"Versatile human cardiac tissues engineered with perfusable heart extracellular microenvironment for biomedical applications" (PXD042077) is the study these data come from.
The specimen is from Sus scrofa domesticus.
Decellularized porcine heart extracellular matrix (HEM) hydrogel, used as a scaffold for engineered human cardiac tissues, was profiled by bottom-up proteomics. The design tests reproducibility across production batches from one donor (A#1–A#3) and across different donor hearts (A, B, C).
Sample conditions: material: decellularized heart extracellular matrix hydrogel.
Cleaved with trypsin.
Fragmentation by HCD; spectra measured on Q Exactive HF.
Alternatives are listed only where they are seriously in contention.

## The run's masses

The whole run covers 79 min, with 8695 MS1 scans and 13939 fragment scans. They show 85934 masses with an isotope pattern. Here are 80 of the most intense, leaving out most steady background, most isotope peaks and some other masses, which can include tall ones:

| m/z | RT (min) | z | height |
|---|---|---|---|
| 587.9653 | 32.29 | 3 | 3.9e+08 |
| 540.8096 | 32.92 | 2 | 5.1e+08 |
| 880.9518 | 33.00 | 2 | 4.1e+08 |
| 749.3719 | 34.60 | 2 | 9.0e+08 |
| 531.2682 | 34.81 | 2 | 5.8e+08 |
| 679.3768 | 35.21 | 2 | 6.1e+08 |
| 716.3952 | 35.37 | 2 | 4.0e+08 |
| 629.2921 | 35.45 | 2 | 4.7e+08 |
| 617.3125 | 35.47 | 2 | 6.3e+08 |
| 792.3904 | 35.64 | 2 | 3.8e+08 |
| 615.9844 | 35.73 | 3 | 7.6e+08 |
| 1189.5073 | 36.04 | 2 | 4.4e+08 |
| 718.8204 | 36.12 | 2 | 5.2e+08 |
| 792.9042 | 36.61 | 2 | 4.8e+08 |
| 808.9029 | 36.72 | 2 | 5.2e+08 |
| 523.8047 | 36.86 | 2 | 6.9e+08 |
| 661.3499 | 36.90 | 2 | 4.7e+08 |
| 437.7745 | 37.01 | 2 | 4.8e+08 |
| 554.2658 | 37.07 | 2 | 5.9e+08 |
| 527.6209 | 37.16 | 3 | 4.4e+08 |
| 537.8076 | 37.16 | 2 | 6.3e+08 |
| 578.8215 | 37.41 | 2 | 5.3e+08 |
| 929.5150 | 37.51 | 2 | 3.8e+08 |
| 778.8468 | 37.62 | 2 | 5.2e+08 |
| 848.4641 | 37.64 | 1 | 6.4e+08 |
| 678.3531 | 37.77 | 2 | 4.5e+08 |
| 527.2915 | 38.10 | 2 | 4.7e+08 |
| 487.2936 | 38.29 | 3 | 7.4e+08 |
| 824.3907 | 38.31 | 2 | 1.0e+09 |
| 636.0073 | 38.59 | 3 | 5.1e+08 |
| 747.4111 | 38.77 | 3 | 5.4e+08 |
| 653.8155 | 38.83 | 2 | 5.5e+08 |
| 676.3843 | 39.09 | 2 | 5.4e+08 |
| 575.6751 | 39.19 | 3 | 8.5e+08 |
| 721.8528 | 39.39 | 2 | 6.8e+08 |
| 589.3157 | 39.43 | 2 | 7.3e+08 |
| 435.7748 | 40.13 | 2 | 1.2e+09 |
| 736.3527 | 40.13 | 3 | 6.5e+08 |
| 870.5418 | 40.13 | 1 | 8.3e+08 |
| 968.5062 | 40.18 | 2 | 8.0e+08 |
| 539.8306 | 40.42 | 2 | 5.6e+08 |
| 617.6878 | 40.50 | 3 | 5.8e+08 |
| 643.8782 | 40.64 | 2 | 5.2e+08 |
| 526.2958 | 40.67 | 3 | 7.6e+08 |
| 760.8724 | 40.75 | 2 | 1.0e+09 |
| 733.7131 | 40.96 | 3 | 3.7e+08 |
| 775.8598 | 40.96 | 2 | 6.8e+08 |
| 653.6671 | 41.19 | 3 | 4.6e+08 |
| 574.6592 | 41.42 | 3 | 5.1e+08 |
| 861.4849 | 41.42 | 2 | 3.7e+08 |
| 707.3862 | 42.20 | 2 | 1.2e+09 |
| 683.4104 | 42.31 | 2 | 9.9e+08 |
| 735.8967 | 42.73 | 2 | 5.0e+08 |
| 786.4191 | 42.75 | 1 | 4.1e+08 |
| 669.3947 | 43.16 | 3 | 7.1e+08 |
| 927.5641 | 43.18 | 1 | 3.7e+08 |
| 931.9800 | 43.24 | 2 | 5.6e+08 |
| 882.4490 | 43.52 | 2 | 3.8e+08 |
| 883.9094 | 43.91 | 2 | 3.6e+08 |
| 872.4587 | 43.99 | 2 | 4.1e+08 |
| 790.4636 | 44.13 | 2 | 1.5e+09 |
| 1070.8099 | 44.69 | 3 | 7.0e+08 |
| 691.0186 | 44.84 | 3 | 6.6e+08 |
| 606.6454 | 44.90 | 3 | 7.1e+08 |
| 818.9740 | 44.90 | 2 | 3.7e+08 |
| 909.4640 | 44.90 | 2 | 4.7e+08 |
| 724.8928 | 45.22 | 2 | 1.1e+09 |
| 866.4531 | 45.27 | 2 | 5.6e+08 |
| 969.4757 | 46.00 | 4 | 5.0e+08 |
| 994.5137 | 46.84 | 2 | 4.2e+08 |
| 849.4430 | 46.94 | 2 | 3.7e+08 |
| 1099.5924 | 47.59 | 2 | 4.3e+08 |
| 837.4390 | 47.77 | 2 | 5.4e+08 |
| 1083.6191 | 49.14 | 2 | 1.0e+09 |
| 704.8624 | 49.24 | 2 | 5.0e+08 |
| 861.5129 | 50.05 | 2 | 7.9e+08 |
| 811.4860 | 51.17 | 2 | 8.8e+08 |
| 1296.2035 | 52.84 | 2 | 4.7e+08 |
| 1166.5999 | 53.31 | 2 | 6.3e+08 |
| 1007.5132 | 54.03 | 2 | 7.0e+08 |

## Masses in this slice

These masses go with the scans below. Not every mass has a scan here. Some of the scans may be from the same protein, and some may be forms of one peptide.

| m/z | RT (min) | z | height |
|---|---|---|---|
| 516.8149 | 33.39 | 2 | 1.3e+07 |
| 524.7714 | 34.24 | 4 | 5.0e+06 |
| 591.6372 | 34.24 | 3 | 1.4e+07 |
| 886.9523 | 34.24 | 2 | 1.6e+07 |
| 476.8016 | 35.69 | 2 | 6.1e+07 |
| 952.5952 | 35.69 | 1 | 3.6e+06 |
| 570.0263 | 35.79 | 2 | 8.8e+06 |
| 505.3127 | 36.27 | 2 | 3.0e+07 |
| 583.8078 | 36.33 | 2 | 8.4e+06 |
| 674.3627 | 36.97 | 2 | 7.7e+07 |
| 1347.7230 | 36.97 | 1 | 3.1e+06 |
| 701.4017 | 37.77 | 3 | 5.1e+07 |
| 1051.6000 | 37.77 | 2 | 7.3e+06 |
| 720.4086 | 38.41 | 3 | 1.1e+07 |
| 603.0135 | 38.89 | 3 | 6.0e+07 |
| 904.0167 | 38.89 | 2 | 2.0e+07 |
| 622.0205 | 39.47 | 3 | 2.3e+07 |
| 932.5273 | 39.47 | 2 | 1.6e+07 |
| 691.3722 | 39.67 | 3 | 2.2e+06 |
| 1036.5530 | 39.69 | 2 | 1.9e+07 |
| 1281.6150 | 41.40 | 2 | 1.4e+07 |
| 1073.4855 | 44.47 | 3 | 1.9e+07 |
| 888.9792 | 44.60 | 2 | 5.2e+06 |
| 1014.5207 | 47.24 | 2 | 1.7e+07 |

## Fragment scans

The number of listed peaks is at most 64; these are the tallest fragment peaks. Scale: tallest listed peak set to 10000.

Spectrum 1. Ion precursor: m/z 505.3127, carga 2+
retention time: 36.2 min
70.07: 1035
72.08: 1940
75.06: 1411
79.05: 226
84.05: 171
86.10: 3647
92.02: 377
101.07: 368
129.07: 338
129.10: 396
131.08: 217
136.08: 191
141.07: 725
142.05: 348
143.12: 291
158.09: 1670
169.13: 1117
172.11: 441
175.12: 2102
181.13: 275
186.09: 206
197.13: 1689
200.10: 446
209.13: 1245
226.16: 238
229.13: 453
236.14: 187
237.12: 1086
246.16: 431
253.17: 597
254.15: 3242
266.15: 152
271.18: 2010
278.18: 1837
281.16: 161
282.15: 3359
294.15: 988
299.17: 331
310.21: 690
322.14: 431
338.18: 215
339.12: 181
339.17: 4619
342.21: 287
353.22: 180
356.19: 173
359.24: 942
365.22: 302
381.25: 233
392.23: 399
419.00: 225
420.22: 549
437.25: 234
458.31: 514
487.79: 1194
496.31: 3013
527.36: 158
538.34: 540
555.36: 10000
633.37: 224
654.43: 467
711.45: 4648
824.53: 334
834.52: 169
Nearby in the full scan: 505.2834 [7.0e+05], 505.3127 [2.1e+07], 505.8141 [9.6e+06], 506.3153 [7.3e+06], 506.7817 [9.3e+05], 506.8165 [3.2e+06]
Interpreted peaks:
* 175.12 = y1
* 246.16 = y2
* 359.24 = y3
* 458.31 = y4
* 555.36 = y5
* 278.18 = y5 2+
* 654.43 = y6
* 711.45 = y7
* 824.53 = y8
* 186.09 = b1
* 299.17 = b2
* 356.19 = b3
* 229.13 = y2-NH3
* 342.21 = y3-NH3
* 538.34 = y5-NH3
* 281.16 = b2-H2O
* 282.15 = b2-NH3
* 338.18 = b3-H2O
* 339.17 = b3-NH3
* 437.25 = b4-H2O
* 633.37 = b6-H2O
* 158.09 = a1
* 271.18 = a2
* 496.31 = prec-H2O 2+
* 169.13 = VP-CO internal
* 197.13 = VP internal
* 254.15 = GVP internal
* 310.21 = PVI internal
* 353.22 = GVPV internal
* 381.25 = PVIA internal
* 70.07 = imm(P)
* 72.08 = imm(V)
* 84.05 = imm(Q-NH3)
* 86.10 = imm(L/I)
* 101.07 = imm(Q)
What it could be:
1. [+57.0215]-QLGVPVIAR	moderate, 70%

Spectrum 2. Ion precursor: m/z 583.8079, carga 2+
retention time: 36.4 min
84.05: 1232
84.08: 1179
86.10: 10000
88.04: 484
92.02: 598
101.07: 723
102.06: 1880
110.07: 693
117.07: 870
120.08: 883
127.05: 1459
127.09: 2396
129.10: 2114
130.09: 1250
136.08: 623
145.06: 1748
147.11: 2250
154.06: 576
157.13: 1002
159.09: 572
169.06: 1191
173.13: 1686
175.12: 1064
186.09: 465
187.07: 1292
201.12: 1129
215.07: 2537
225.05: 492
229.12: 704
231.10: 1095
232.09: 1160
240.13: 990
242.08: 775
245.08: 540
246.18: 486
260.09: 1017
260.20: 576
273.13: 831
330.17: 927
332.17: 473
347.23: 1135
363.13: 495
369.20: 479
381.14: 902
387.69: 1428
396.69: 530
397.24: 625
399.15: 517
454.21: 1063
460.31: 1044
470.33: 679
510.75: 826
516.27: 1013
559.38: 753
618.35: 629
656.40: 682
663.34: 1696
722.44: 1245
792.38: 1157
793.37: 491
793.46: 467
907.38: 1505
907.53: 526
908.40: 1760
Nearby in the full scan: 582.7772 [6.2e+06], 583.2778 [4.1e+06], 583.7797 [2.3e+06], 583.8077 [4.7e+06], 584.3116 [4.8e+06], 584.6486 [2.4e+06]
Interpreted peaks:
* 147.11 = y1
* 246.18 = y2
* 347.23 = y3
* 460.31 = y4
* 559.38 = y5
* 722.44 = y6
* 907.53 = y8
* 260.09 = b2
* 129.10 = y1-H2O
* 130.09 = y1-NH3
* 242.08 = b2-H2O
* 145.06 = a1
* 232.09 = a2
* 84.05 = imm(Q-NH3)
* 84.08 = imm(K-NH3)
* 86.10 = imm(L/I)
* 88.04 = imm(D)
* 101.07 = imm(Q)
* 136.08 = imm(Y)
What it could be:
1. [+57.0215]-DSGQYVLTVK	moderate, 70%

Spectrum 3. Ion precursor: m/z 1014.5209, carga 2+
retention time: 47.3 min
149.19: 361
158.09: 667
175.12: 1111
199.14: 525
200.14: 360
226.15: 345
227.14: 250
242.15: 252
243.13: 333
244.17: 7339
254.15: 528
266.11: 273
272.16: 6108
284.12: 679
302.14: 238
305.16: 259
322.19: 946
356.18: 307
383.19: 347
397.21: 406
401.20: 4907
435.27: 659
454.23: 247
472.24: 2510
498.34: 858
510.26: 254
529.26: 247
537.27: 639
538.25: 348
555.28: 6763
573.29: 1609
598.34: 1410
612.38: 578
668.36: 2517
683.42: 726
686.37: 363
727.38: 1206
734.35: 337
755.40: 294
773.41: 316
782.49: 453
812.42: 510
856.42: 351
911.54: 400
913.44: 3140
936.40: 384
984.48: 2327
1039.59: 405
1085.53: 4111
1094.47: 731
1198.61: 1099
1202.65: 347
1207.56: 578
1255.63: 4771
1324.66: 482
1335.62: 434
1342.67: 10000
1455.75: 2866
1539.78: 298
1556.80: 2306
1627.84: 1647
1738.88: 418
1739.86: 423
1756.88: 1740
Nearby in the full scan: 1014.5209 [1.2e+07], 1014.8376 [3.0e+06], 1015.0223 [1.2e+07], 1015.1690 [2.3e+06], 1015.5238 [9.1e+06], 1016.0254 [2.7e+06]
Interpreted peaks:
* 175.12 = y1
* 322.19 = y2
* 435.27 = y3
* 598.34 = y4
* 727.38 = y5
* 856.42 = y6
* 913.44 = y7
* 984.48 = y8
* 1085.53 = y9
* 1198.61 = y10
* 1255.63 = y11
* 1342.67 = y12
* 1455.75 = y13
* 1556.80 = y14
* 1627.84 = y15
* 1756.88 = y16
* 272.16 = b2
* 401.20 = b3
* 472.24 = b4
* 573.29 = b5
* 686.37 = b6
* 773.41 = b7
* 158.09 = y1-NH3
* 305.16 = y2-NH3
* 1324.66 = y12-H2O
* 1539.78 = y14-NH3
* 1738.88 = y16-H2O
* 1739.86 = y16-NH3
* 254.15 = b2-H2O
* 383.19 = b3-H2O
* 454.23 = b4-H2O
* 555.28 = b5-H2O
* 668.36 = b6-H2O
* 755.40 = b7-H2O
* 812.42 = b8-H2O
* 244.17 = a2
* 243.13 = LE internal
* 284.12 = EAT-H2O internal
* 302.14 = EAT internal
What it could be:
1. [+57.0215]-TLEATISGLTAGEEYIFR	weak, 55%

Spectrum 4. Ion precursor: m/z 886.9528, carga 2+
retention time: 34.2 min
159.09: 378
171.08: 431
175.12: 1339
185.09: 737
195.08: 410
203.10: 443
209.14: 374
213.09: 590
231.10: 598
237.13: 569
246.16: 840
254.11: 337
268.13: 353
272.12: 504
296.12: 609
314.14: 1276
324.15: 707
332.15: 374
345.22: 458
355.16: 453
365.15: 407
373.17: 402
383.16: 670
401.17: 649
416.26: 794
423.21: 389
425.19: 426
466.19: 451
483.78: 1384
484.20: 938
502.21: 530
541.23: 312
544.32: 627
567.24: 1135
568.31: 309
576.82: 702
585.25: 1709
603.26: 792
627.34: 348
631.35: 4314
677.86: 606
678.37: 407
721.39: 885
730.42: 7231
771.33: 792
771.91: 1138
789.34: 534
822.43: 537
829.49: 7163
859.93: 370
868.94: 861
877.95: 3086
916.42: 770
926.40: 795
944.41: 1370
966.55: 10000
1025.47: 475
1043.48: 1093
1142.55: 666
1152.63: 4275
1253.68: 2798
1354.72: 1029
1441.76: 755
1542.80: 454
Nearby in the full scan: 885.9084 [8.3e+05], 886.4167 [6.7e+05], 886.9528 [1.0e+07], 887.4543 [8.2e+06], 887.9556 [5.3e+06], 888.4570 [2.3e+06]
Interpreted peaks:
* 175.12 = y1
* 246.16 = y2
* 345.22 = y3
* 416.26 = y4
* 544.32 = y5
* 631.35 = y6
* 730.42 = y7
* 829.49 = y8
* 966.55 = y9
* 483.78 = y9 2+
* 1152.63 = y10
* 576.82 = y10 2+
* 1253.68 = y11
* 627.34 = y11 2+
* 1354.72 = y12
* 677.86 = y12 2+
* 1441.76 = y13
* 721.39 = y13 2+
* 1542.80 = y14
* 771.91 = y14 2+
* 822.43 = y15 2+
* 231.10 = b2
* 332.15 = b3
* 944.41 = b8
* 1043.48 = b9
* 1142.55 = b10
* 213.09 = b2-H2O
* 314.14 = b3-H2O
* 401.17 = b4-H2O
* 502.21 = b5-H2O
* 603.26 = b6-H2O
* 789.34 = b7-H2O
* 926.40 = b8-H2O
* 1025.47 = b9-H2O
* 203.10 = a2
* 916.42 = a8
* 877.95 = prec-H2O 2+
* 209.14 = HV-CO internal
* 237.13 = HV internal
* 324.15 = WH internal
* 423.21 = WHV internal
* 425.19 = TWH internal
* 159.09 = imm(W)
What it could be:
1. ETTSTTWHVVSQAVAR	very strong, 99%

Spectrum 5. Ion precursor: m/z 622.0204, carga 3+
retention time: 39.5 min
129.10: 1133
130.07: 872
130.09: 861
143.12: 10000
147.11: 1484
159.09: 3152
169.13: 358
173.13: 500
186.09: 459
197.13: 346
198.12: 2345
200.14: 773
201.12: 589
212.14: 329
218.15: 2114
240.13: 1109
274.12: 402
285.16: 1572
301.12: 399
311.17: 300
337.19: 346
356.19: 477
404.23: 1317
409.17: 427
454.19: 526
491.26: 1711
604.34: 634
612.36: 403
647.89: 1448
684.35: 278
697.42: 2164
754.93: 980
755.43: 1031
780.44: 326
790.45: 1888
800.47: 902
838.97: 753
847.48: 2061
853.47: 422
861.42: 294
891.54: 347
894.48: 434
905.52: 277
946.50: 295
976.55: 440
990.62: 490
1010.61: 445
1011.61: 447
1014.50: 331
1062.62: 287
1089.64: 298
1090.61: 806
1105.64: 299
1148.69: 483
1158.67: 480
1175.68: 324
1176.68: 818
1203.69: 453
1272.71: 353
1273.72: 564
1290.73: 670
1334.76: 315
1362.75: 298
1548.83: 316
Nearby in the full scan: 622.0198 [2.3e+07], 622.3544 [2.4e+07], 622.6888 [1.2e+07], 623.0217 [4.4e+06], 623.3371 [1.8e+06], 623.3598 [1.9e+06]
Interpreted peaks:
* 147.11 = y1
* 218.15 = y2
* 404.23 = y3
* 491.26 = y4
* 604.34 = y5
* 800.47 = y7
* 1010.61 = y9
* 612.36 = y11 2+
* 647.89 = y12 2+
* 697.42 = y13 2+
* 754.93 = y14 2+
* 790.45 = y15 2+
* 847.48 = y16 2+
* 285.16 = b2
* 356.19 = b3
* 129.10 = y1-H2O
* 130.09 = y1-NH3
* 200.14 = y2-H2O
* 201.12 = y2-NH3
* 1148.69 = y10-H2O
* 838.97 = y16-NH3 2+
* 454.19 = b4-NH3
* 143.12 = a1
* 169.13 = PV-CO internal
* 186.09 = NA internal
* 197.13 = PV internal
* 274.12 = SW internal
* 301.12 = NAD internal
* 159.09 = imm(W)
* 755.43 = y14 2+ 13C
* 1011.61 = y9 13C
What it could be:
1. [+57.0215]-INADVAGRPLPVISWAK	strong, 85%

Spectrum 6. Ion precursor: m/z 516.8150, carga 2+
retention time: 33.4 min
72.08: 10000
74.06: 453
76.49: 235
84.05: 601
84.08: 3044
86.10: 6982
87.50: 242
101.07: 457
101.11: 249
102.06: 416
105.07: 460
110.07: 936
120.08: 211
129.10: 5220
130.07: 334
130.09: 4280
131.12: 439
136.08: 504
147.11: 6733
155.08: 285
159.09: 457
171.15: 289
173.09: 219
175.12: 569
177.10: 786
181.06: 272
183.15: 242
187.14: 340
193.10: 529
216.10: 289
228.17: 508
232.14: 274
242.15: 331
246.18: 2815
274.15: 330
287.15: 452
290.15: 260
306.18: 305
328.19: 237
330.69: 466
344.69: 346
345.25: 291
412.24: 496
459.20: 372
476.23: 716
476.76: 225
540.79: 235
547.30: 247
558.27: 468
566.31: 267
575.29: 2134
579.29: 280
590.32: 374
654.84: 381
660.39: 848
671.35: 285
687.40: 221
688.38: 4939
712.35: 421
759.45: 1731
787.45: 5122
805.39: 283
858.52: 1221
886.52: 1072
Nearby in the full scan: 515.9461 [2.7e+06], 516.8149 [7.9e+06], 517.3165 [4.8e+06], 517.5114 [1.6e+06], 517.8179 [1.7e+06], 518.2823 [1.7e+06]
Interpreted peaks:
* 147.11 = y1
* 246.18 = y2
* 345.25 = y3
* 476.23 = b3
* 575.29 = b4
* 688.38 = b5
* 344.69 = b5 2+
* 787.45 = b6
* 886.52 = b7
* 129.10 = y1-H2O
* 130.09 = y1-NH3
* 228.17 = y2-H2O
* 459.20 = b3-NH3
* 558.27 = b4-NH3
* 671.35 = b5-NH3
* 177.10 = a1
* 547.30 = a4
* 660.39 = a5
* 759.45 = a6
* 858.52 = a7
* 328.19 = DVI internal
* 72.08 = imm(V)
* 84.08 = imm(K-NH3)
* 86.10 = imm(L/I)
* 101.11 = imm(K)
* 120.08 = imm(F)
What it could be:
1. [+57.0215]-FRDVIVVK	weak, 45%
2. FRD[+57.0215]VIVVK	very weak, 20%

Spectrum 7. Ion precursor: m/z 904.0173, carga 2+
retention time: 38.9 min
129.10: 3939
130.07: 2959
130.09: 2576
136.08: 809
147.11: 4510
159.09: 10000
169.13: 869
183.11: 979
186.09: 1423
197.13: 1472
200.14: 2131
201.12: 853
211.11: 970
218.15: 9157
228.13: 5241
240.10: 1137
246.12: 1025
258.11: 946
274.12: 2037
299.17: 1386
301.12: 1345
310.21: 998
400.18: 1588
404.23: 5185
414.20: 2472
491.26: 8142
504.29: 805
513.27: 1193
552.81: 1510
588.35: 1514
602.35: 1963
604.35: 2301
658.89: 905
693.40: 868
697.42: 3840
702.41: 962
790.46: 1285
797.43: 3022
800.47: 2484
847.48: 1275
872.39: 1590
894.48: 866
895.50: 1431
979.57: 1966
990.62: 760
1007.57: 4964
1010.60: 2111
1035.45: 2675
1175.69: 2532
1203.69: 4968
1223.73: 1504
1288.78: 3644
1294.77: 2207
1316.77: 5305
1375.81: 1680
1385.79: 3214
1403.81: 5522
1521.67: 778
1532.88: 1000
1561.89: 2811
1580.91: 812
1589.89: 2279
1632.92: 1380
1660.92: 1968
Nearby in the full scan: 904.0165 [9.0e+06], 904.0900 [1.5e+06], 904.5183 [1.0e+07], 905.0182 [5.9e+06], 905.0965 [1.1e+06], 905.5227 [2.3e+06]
Compared with scan 5, this peptide measures about 57.02 Da lighter. The peaks in common include that scan's y2, y3, y4, y5, y7, y9, y13 2+ and y16 2+. Moved by the same mass: that scan's b2 to 228.13, b3 to 299.17.
Interpreted peaks:
* 147.11 = y1
* 218.15 = y2
* 404.23 = y3
* 491.26 = y4
* 604.35 = y5
* 800.47 = y7
* 1010.60 = y9
* 1223.73 = y11
* 1294.77 = y12
* 697.42 = y13 2+
* 847.48 = y16 2+
* 228.13 = b2
* 299.17 = b3
* 414.20 = b4
* 513.27 = b5
* 797.43 = b8
* 894.48 = b9
* 1007.57 = b10
* 504.29 = b10 2+
* 552.81 = b11 2+
* 1203.69 = b12
* 602.35 = b12 2+
* 1316.77 = b13
* 658.89 = b13 2+
* 1403.81 = b14
* 702.41 = b14 2+
* 1589.89 = b15
* 1660.92 = b16
* 129.10 = y1-H2O
* 130.09 = y1-NH3
* 201.12 = y2-NH3
* 1561.89 = y15-H2O
* 211.11 = b2-NH3
* 1385.79 = b14-H2O
* 693.40 = b14-H2O 2+
* 200.14 = a2
* 979.57 = a10
* 1175.69 = a12
* 1288.78 = a13
* 1375.81 = a14
* 1632.92 = a16
* 895.50 = prec-NH3 2+
* 169.13 = PV-CO internal
* 186.09 = NA internal
* 197.13 = PV internal
* 246.12 = SW-CO internal
* 274.12 = SW internal
* 301.12 = NAD internal
* 310.21 = LPV internal
* 400.18 = NADV internal
* 159.09 = imm(W)
What it could be:
1. INADVAGRPLPVISWAK	very strong, 99%

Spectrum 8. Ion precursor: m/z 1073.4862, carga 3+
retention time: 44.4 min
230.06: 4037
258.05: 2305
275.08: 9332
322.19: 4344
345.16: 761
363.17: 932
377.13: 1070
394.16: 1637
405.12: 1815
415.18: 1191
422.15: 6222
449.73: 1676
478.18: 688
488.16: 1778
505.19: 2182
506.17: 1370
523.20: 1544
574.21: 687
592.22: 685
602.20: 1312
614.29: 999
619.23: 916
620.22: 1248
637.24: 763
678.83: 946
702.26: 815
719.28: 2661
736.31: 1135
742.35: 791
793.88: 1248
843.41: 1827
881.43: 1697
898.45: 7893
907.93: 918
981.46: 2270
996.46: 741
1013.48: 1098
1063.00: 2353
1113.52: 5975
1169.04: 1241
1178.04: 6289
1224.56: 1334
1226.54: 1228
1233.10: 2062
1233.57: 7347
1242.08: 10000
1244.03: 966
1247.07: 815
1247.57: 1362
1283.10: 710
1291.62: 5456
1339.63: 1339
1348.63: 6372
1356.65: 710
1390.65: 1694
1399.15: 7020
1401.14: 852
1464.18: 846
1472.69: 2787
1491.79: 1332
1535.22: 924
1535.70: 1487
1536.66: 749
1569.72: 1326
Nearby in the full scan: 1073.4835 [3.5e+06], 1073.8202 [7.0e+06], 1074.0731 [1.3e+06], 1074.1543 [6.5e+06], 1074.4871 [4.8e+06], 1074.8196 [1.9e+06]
Interpreted peaks:
* 322.19 = y2
* 614.29 = y4
* 898.45 = y6
* 449.73 = y6 2+
* 1013.48 = y7
* 1356.65 = y10
* 678.83 = y10 2+
* 793.88 = y12 2+
* 843.41 = y13 2+
* 907.93 = y14 2+
* 981.46 = y15 2+
* 1063.00 = y16 2+
* 1113.52 = y17 2+
* 1178.04 = y18 2+
* 1242.08 = y19 2+
* 1291.62 = y20 2+
* 1348.63 = y21 2+
* 1399.15 = y22 2+
* 1472.69 = y23 2+
* 275.08 = b2
* 422.15 = b3
* 523.20 = b4
* 637.24 = b5
* 736.31 = b6
* 881.43 = y6-NH3
* 996.46 = y7-NH3
* 1226.54 = y9-NH3
* 1339.63 = y10-NH3
* 1569.72 = y12-NH3
* 1169.04 = y18-H2O 2+
* 1233.57 = y19-NH3 2+
* 1283.10 = y20-NH3 2+
* 1390.65 = y22-NH3 2+
* 1464.18 = y23-NH3 2+
* 258.05 = b2-NH3
* 405.12 = b3-NH3
* 505.19 = b4-H2O
* 506.17 = b4-NH3
* 619.23 = b5-H2O
* 620.22 = b5-NH3
* 719.28 = b6-NH3
* 394.16 = a3
* 345.16 = NFT-H2O internal
* 363.17 = NFT internal
What it could be:
1. C[+57.0215]NFTNVQETYFEVTELTEDQRYEFR	very strong, 99%

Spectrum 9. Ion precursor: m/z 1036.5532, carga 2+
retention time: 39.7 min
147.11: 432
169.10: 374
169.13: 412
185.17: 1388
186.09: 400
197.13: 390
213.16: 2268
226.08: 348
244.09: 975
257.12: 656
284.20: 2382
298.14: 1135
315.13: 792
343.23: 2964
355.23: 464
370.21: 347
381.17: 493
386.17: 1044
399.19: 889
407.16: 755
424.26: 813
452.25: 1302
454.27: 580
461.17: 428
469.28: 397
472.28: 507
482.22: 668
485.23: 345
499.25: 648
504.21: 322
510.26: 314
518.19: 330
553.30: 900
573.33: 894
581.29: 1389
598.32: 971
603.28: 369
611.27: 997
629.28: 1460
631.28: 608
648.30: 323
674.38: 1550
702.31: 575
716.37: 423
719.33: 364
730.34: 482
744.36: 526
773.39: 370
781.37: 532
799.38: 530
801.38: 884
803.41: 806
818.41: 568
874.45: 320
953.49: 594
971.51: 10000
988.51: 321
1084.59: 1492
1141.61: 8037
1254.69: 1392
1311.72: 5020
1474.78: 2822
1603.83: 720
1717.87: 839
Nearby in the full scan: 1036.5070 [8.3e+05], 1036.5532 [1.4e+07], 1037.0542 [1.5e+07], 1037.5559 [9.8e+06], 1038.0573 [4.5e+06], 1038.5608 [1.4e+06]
Interpreted peaks:
* 147.11 = y1
* 343.23 = y3
* 472.28 = y4
* 573.33 = y5
* 674.38 = y6
* 803.41 = y7
* 874.45 = y8
* 971.51 = y9
* 1084.59 = y10
* 1141.61 = y11
* 1254.69 = y12
* 1311.72 = y13
* 1474.78 = y14
* 1603.83 = y15
* 1717.87 = y16
* 213.16 = b2
* 284.20 = b3
* 355.23 = b4
* 469.28 = b5
* 598.32 = b6
* 818.41 = b8
* 988.51 = b10
* 953.49 = y9-H2O
* 452.25 = b5-NH3
* 581.29 = b6-NH3
* 744.36 = b7-NH3
* 801.38 = b8-NH3
* 185.17 = a2
* 169.10 = PA internal
* 169.13 = PV-CO internal
* 186.09 = AN internal
* 197.13 = PV internal
* 226.08 = NE-H2O internal
* 244.09 = NE internal
* 257.12 = AAN internal
* 298.14 = PAE internal
* 315.13 = ANE internal
* 370.21 = LAAN internal
* 386.17 = AANE internal
* 399.19 = PAET internal
* 407.16 = NEY internal
* 629.28 = PAETTE internal
What it could be:
1. VLAANEYGIGLPAETTEPVK	very strong, 99%

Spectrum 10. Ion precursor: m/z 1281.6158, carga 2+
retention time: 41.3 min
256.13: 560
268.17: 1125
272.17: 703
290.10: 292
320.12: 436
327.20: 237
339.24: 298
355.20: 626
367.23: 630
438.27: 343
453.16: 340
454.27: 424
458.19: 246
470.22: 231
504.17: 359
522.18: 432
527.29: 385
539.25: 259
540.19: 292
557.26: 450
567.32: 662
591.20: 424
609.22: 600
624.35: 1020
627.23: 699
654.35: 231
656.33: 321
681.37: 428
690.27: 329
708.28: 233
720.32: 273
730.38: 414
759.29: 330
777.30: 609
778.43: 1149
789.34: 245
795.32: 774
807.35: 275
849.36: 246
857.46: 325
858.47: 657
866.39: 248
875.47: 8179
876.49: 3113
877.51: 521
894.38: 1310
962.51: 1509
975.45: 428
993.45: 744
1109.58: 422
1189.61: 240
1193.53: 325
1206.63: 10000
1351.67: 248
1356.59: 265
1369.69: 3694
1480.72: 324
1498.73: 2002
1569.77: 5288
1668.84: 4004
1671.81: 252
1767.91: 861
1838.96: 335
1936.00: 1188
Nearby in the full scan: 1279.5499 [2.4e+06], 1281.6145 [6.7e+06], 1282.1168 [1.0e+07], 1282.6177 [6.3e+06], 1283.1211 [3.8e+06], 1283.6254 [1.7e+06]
Interpreted peaks:
* 272.17 = y2
* 527.29 = y5
* 624.35 = y6
* 681.37 = y7
* 778.43 = y8
* 875.47 = y9
* 962.51 = y10
* 1109.58 = y11
* 1206.63 = y12
* 1369.69 = y13
* 1498.73 = y14
* 1569.77 = y15
* 1668.84 = y16
* 1767.91 = y17
* 1838.96 = y18
* 1936.00 = y19
* 540.19 = b5
* 627.23 = b6
* 795.32 = b8
* 894.38 = b9
* 993.45 = b10
* 1193.53 = b12
* 1356.59 = b13
* 857.46 = y9-H2O
* 1189.61 = y12-NH3
* 1480.72 = y14-H2O
* 320.12 = b3-H2O
* 522.18 = b5-H2O
* 609.22 = b6-H2O
* 777.30 = b8-H2O
* 975.45 = b10-H2O
* 866.39 = a9
* 256.13 = SPA internal
* 268.17 = PAV internal
* 290.10 = SDS internal
* 355.20 = SPAV internal
* 367.23 = PAVV internal
* 438.27 = PAVVA internal
* 453.16 = SYSD internal
* 567.32 = PAVVAE internal
What it could be:
1. SSYSDSPAVVAEYPFSPPGPPGTPR	very strong, 99%

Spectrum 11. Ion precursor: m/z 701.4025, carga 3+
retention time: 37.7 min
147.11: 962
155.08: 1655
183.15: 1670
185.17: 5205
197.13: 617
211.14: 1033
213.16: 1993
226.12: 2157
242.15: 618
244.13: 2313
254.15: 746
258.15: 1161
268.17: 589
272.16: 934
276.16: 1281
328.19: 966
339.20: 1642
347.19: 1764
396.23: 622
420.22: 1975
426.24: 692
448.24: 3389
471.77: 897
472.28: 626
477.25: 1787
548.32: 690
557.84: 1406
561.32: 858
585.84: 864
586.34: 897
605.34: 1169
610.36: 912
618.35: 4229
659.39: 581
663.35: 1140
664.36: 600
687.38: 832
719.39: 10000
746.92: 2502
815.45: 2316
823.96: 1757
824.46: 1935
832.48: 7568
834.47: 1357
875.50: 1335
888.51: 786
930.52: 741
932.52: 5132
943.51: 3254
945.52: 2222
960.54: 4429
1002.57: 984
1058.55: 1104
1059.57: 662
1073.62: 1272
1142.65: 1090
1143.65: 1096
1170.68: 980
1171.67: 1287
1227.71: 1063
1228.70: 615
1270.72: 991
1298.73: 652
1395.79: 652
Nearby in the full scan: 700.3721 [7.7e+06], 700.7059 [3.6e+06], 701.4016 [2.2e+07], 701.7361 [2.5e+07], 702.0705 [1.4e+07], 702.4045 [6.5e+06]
Interpreted peaks:
* 147.11 = y1
* 276.16 = y2
* 347.19 = y3
* 448.24 = y4
* 561.32 = y5
* 618.35 = y6
* 719.39 = y7
* 832.48 = y8
* 960.54 = y9
* 1073.62 = y10
* 1170.68 = y11
* 585.84 = y11 2+
* 1227.71 = y12
* 1298.73 = y13
* 1395.79 = y14
* 746.92 = y15 2+
* 823.96 = y17 2+
* 945.52 = y19 2+
* 213.16 = b2
* 328.19 = b3
* 610.36 = b6
* 875.50 = b9
* 932.52 = b10
* 1142.65 = b12
* 1270.72 = b13
* 258.15 = y2-H2O
* 272.16 = y5-H2O 2+
* 815.45 = y8-NH3
* 943.51 = y9-NH3
* 471.77 = y9-H2O 2+
* 605.34 = y12-H2O 2+
* 268.17 = b5-H2O 2+
* 185.17 = a2
* 155.08 = PG internal
* 183.15 = PL-CO internal
* 211.14 = PL internal
* 226.12 = PAG internal
* 242.15 = LQ internal
* 244.13 = DK internal
* 339.20 = PLQ internal
* 396.23 = GPLQ internal
* 420.22 = PGPPA internal
* 477.25 = PGPPAG internal
* 586.34 = y11 2+ 13C
* 824.46 = y17 2+ 13C
* 1143.65 = b12 13C
What it could be:
1. VLDKPGPPAGPLQITGLTAEK	very strong, 99%

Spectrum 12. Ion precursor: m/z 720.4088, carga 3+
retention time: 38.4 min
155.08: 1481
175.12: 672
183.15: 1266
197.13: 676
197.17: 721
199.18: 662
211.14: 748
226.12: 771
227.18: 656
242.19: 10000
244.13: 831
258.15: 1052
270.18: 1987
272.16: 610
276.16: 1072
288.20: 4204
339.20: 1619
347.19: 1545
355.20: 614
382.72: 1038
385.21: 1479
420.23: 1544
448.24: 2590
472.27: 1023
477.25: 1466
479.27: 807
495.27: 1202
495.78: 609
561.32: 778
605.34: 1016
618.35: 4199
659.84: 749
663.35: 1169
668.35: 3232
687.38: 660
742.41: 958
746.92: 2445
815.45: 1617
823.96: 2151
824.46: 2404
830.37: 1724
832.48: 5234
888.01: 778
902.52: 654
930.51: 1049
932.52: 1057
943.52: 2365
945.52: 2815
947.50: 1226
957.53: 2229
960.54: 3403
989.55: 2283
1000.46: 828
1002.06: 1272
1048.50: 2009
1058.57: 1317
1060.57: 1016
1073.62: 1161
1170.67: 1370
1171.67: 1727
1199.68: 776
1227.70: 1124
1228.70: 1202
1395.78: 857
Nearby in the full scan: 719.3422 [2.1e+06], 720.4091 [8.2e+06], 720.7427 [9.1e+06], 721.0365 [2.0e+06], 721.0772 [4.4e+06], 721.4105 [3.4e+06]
Relative to scan 11, this peptide measures about 57.02 Da heavier. The peaks in common include that scan's y9, y10, y11, y12, y14, y15 2+, y17 2+ and y19 2+. Shifted by that mass: scan 11's b2 to 270.18, b3 to 385.21, b9 to 932.52, b10 to 989.55, b12 to 1199.68.
Interpreted peaks:
* 276.16 = y2
* 347.19 = y3
* 448.24 = y4
* 561.32 = y5
* 618.35 = y6
* 832.48 = y8
* 960.54 = y9
* 1073.62 = y10
* 1170.67 = y11
* 1227.70 = y12
* 1395.78 = y14
* 746.92 = y15 2+
* 823.96 = y17 2+
* 888.01 = y18 2+
* 945.52 = y19 2+
* 1002.06 = y20 2+
* 270.18 = b2
* 385.21 = b3
* 382.72 = b7 2+
* 932.52 = b9
* 989.55 = b10
* 495.27 = b10 2+
* 1199.68 = b12
* 258.15 = y2-H2O
* 272.16 = y5-H2O 2+
* 815.45 = y8-NH3
* 943.52 = y9-NH3
* 605.34 = y12-H2O 2+
* 242.19 = a2
* 155.08 = PG internal
* 183.15 = PL-CO internal
* 211.14 = PL internal
* 226.12 = PAG internal
* 244.13 = DK internal
* 339.20 = PLQ internal
* 420.23 = PGPPA internal
* 477.25 = PGPPAG internal
* 824.46 = y17 2+ 13C
* 1171.67 = y11 13C
* 1228.70 = y12 13C
What it could be:
1. [+57.0215]-VLDKPGPPAGPLQITGLTAEK	moderate, 80%

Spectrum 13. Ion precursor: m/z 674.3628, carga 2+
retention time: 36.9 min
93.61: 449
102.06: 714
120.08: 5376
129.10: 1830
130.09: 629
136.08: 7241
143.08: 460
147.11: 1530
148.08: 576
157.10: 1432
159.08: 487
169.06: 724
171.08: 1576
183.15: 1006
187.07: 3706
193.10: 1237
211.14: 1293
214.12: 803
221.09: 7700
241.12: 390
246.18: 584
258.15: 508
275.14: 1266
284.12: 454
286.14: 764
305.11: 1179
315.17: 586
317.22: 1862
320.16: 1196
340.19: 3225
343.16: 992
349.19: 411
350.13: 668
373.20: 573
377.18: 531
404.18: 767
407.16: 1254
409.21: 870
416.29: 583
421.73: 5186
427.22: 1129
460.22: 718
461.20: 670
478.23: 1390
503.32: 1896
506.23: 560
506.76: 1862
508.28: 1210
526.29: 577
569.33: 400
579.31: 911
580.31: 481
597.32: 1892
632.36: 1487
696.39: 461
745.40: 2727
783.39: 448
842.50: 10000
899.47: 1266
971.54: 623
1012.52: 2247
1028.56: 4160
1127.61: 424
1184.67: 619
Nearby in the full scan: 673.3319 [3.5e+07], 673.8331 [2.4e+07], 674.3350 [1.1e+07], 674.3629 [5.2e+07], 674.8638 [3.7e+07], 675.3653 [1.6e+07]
Interpreted peaks:
* 147.11 = y1
* 246.18 = y2
* 317.22 = y3
* 416.29 = y4
* 503.32 = y5
* 632.36 = y6
* 842.50 = y8
* 971.54 = y9
* 1028.56 = y10
* 221.09 = b2
* 320.16 = b3
* 377.18 = b4
* 506.23 = b5
* 129.10 = y1-H2O
* 130.09 = y1-NH3
* 193.10 = a2
* 349.19 = a4
* 478.23 = a5
* 157.10 = GV internal
* 159.08 = GE-CO internal
* 169.06 = GE-H2O internal
* 183.15 = PL-CO internal
* 187.07 = GE internal
* 211.14 = PL internal
* 214.12 = GVG internal
* 258.15 = SVA internal
* 284.12 = GEP internal
* 286.14 = VGE internal
* 340.19 = EPL internal
* 343.16 = GVGE internal
* 427.22 = PLES internal
* 526.29 = PLESV internal
* 597.32 = PLESVA internal
* 102.06 = imm(E)
* 136.08 = imm(Y)
What it could be:
1. YGVGEPLESVAVK	very strong, 99%

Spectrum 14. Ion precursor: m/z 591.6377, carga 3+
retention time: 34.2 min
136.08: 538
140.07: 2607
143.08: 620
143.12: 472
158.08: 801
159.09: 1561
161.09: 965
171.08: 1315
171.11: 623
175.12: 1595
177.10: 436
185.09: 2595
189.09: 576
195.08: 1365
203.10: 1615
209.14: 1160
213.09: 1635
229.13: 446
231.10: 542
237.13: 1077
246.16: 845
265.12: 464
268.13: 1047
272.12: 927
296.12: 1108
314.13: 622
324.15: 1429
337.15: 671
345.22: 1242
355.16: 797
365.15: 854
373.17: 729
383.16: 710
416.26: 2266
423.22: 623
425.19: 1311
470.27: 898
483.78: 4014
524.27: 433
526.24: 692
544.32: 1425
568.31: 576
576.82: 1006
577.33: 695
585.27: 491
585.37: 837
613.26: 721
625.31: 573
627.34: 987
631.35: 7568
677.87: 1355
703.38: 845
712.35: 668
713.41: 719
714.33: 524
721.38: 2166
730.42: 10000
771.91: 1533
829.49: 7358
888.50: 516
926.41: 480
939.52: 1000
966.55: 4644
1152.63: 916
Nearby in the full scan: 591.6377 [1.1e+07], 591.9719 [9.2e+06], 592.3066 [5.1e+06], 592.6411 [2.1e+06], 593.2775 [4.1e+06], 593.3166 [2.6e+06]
The same neutral mass as scan 4, at another charge and at about the same time. The peaks in common include scan 4's y9, y9 2+, y10, y10 2+, y11 2+, y12 2+, y13 2+ and y14 2+.
Interpreted peaks:
* 175.12 = y1
* 246.16 = y2
* 345.22 = y3
* 416.26 = y4
* 544.32 = y5
* 631.35 = y6
* 730.42 = y7
* 829.49 = y8
* 966.55 = y9
* 483.78 = y9 2+
* 1152.63 = y10
* 576.82 = y10 2+
* 627.34 = y11 2+
* 677.87 = y12 2+
* 721.38 = y13 2+
* 771.91 = y14 2+
* 231.10 = b2
* 229.13 = y2-NH3
* 568.31 = y10-NH3 2+
* 213.09 = b2-H2O
* 314.13 = b3-H2O
* 926.41 = b8-H2O
* 203.10 = a2
* 143.12 = AV-CO internal
* 161.09 = TS-CO internal
* 171.08 = TS-H2O internal
* 171.11 = AV internal
* 189.09 = TS internal
* 209.14 = HV-CO internal
* 237.13 = HV internal
* 324.15 = WH internal
* 423.22 = WHV internal
* 425.19 = TWH internal
* 524.27 = TWHV internal
* 526.24 = TTWH internal
* 159.09 = imm(W)
What it could be:
1. ETTSTTWHVVSQAVAR	very strong, 99%

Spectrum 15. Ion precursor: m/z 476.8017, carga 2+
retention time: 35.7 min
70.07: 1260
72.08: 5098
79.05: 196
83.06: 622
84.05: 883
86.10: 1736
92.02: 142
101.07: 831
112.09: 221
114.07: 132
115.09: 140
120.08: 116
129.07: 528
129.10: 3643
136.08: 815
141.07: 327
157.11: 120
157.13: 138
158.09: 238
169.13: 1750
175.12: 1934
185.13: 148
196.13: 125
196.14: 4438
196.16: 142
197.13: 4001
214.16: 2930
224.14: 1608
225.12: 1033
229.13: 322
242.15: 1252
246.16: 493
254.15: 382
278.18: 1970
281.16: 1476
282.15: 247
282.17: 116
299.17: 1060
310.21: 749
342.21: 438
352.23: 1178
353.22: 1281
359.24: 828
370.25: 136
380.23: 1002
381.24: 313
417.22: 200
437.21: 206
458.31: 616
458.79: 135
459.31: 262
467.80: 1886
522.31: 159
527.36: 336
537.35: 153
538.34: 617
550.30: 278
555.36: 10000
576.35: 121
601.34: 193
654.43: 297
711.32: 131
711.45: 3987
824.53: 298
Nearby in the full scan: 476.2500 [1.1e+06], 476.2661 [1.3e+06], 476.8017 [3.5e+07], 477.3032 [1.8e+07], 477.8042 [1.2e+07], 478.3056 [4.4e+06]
Interpreted peaks:
* 175.12 = y1
* 246.16 = y2
* 359.24 = y3
* 458.31 = y4
* 555.36 = y5
* 278.18 = y5 2+
* 654.43 = y6
* 711.45 = y7
* 824.53 = y8
* 242.15 = b2
* 299.17 = b3
* 157.11 = y1-H2O
* 158.09 = y1-NH3
* 229.13 = y2-NH3
* 342.21 = y3-NH3
* 538.34 = y5-NH3
* 224.14 = b2-H2O
* 225.12 = b2-NH3
* 281.16 = b3-H2O
* 282.15 = b3-NH3
* 380.23 = b4-H2O
* 576.35 = b6-H2O
* 101.07 = a1
* 214.16 = a2
* 467.80 = prec-H2O 2+
* 157.13 = IA-CO internal
* 169.13 = VP-CO internal
* 185.13 = IA internal
* 197.13 = VP internal
* 254.15 = GVP internal
* 310.21 = PVI internal
* 353.22 = GVPV internal
* 70.07 = imm(P)
* 72.08 = imm(V)
* 84.05 = imm(Q-NH3)
* 86.10 = imm(L/I)
* 112.09 = imm(R-NH3)
What it could be:
1. QLGVPVIAR	very strong, 99%

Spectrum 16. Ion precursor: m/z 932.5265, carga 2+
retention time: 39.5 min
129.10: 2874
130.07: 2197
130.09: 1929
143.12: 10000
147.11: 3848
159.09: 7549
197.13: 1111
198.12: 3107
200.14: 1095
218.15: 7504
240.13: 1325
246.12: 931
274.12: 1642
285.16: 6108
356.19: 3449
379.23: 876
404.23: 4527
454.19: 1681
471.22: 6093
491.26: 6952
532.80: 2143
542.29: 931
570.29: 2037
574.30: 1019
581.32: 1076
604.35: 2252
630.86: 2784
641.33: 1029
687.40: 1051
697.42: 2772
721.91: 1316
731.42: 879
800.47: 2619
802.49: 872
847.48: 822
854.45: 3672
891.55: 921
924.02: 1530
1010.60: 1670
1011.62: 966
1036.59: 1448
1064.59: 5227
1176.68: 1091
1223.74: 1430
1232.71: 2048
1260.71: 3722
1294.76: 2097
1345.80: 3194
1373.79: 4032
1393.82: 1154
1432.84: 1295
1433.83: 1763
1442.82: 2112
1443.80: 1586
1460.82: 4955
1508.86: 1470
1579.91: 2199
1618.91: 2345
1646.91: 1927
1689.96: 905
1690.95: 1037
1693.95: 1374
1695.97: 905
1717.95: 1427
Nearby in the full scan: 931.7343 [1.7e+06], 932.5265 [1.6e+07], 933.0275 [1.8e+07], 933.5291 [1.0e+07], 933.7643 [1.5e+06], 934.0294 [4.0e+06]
The same neutral mass as scan 5, in a different charge state and at about the same time. The peaks in common include that scan's y2, y3, y4, y5, y7, y9, y13 2+ and y16 2+.
Interpreted peaks:
* 147.11 = y1
* 218.15 = y2
* 404.23 = y3
* 491.26 = y4
* 604.35 = y5
* 800.47 = y7
* 1010.60 = y9
* 1223.74 = y11
* 1294.76 = y12
* 1393.82 = y13
* 697.42 = y13 2+
* 1508.86 = y14
* 1579.91 = y15
* 1693.95 = y16
* 847.48 = y16 2+
* 285.16 = b2
* 356.19 = b3
* 471.22 = b4
* 570.29 = b5
* 641.33 = b6
* 854.45 = b8
* 1064.59 = b10
* 532.80 = b10 2+
* 581.32 = b11 2+
* 1260.71 = b12
* 630.86 = b12 2+
* 1373.79 = b13
* 687.40 = b13 2+
* 1460.82 = b14
* 1646.91 = b15
* 1717.95 = b16
* 129.10 = y1-H2O
* 130.09 = y1-NH3
* 200.14 = y2-H2O
* 454.19 = b4-NH3
* 1442.82 = b14-H2O
* 1443.80 = b14-NH3
* 721.91 = b14-H2O 2+
* 143.12 = a1
* 542.29 = a5
* 1036.59 = a10
* 1232.71 = a12
* 1345.80 = a13
* 1618.91 = a15
* 924.02 = prec-NH3 2+
* 197.13 = PV internal
* 246.12 = SW-CO internal
* 274.12 = SW internal
* 159.09 = imm(W)
What it could be:
1. [+57.0215]-INADVAGRPLPVISWAK	moderate, 75%

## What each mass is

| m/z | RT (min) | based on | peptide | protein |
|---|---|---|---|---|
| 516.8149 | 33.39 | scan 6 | [+57.0215]-FRDVIVVK (only a guess) | Titin (A0A8D0P1X1), if the peptide is right |
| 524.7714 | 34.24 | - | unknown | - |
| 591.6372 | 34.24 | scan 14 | ETTSTTWHVVSQAVAR | Titin (A0A8D0P1X1) |
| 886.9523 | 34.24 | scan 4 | ETTSTTWHVVSQAVAR | Titin (A0A8D0P1X1) |
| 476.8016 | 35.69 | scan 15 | QLGVPVIAR | Titin (A0A8D0P1X1) |
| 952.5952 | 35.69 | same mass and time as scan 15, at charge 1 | QLGVPVIAR | Titin (A0A8D0P1X1) |
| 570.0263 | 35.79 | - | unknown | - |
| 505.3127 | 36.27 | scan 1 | [+57.0215]-QLGVPVIAR (uncertain) | Titin (A0A8D0P1X1), if the peptide is right |
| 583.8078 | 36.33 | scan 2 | [+57.0215]-DSGQYVLTVK (uncertain) | Titin (A0A8D0P1X1), if the peptide is right |
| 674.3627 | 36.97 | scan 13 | YGVGEPLESVAVK | Titin (A0A8D0P1X1) |
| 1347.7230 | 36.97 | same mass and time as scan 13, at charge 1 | YGVGEPLESVAVK | Titin (A0A8D0P1X1) |
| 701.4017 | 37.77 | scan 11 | VLDKPGPPAGPLQITGLTAEK | Titin (A0A8D0P1X1) |
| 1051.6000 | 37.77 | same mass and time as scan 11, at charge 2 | VLDKPGPPAGPLQITGLTAEK | Titin (A0A8D0P1X1) |
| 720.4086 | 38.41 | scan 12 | [+57.0215]-VLDKPGPPAGPLQITGLTAEK (uncertain) | Titin (A0A8D0P1X1), if the peptide is right |
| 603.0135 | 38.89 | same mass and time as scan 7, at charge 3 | INADVAGRPLPVISWAK | Titin (A0A8D0P1X1) |
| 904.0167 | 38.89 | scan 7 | INADVAGRPLPVISWAK | Titin (A0A8D0P1X1) |
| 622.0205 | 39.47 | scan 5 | [+57.0215]-INADVAGRPLPVISWAK | Titin (A0A8D0P1X1) |
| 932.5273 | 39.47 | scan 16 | [+57.0215]-INADVAGRPLPVISWAK (uncertain) | Titin (A0A8D0P1X1), if the peptide is right |
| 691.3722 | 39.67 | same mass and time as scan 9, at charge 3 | VLAANEYGIGLPAETTEPVK | Titin (A0A8D0P1X1) |
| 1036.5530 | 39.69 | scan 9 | VLAANEYGIGLPAETTEPVK | Titin (A0A8D0P1X1) |
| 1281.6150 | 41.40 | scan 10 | SSYSDSPAVVAEYPFSPPGPPGTPR | Titin (A0A8D0P1X1) |
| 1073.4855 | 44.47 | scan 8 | C[+57.0215]NFTNVQETYFEVTELTEDQRYEFR | Titin (A0A8D0P1X1) |
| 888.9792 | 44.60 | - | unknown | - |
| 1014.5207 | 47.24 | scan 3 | [+57.0215]-TLEATISGLTAGEEYIFR (uncertain) | Titin (A0A8D0P1X1), if the peptide is right |

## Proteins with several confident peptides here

- Scans 4, 5, 7, 8, 9, 10, 11, 13, 14 and 15: 8 peptides of Titin (A0A8D0P1X1). These scans cover residues 18880-18899, 18989-18997, 19136-19151, 19178-19202, 19342-19366, 19417-19433, 19487-19507 and 19571-19583 of its 27034 residues. Scans 1, 2, 3, 6, 12 and 16 may belong here too.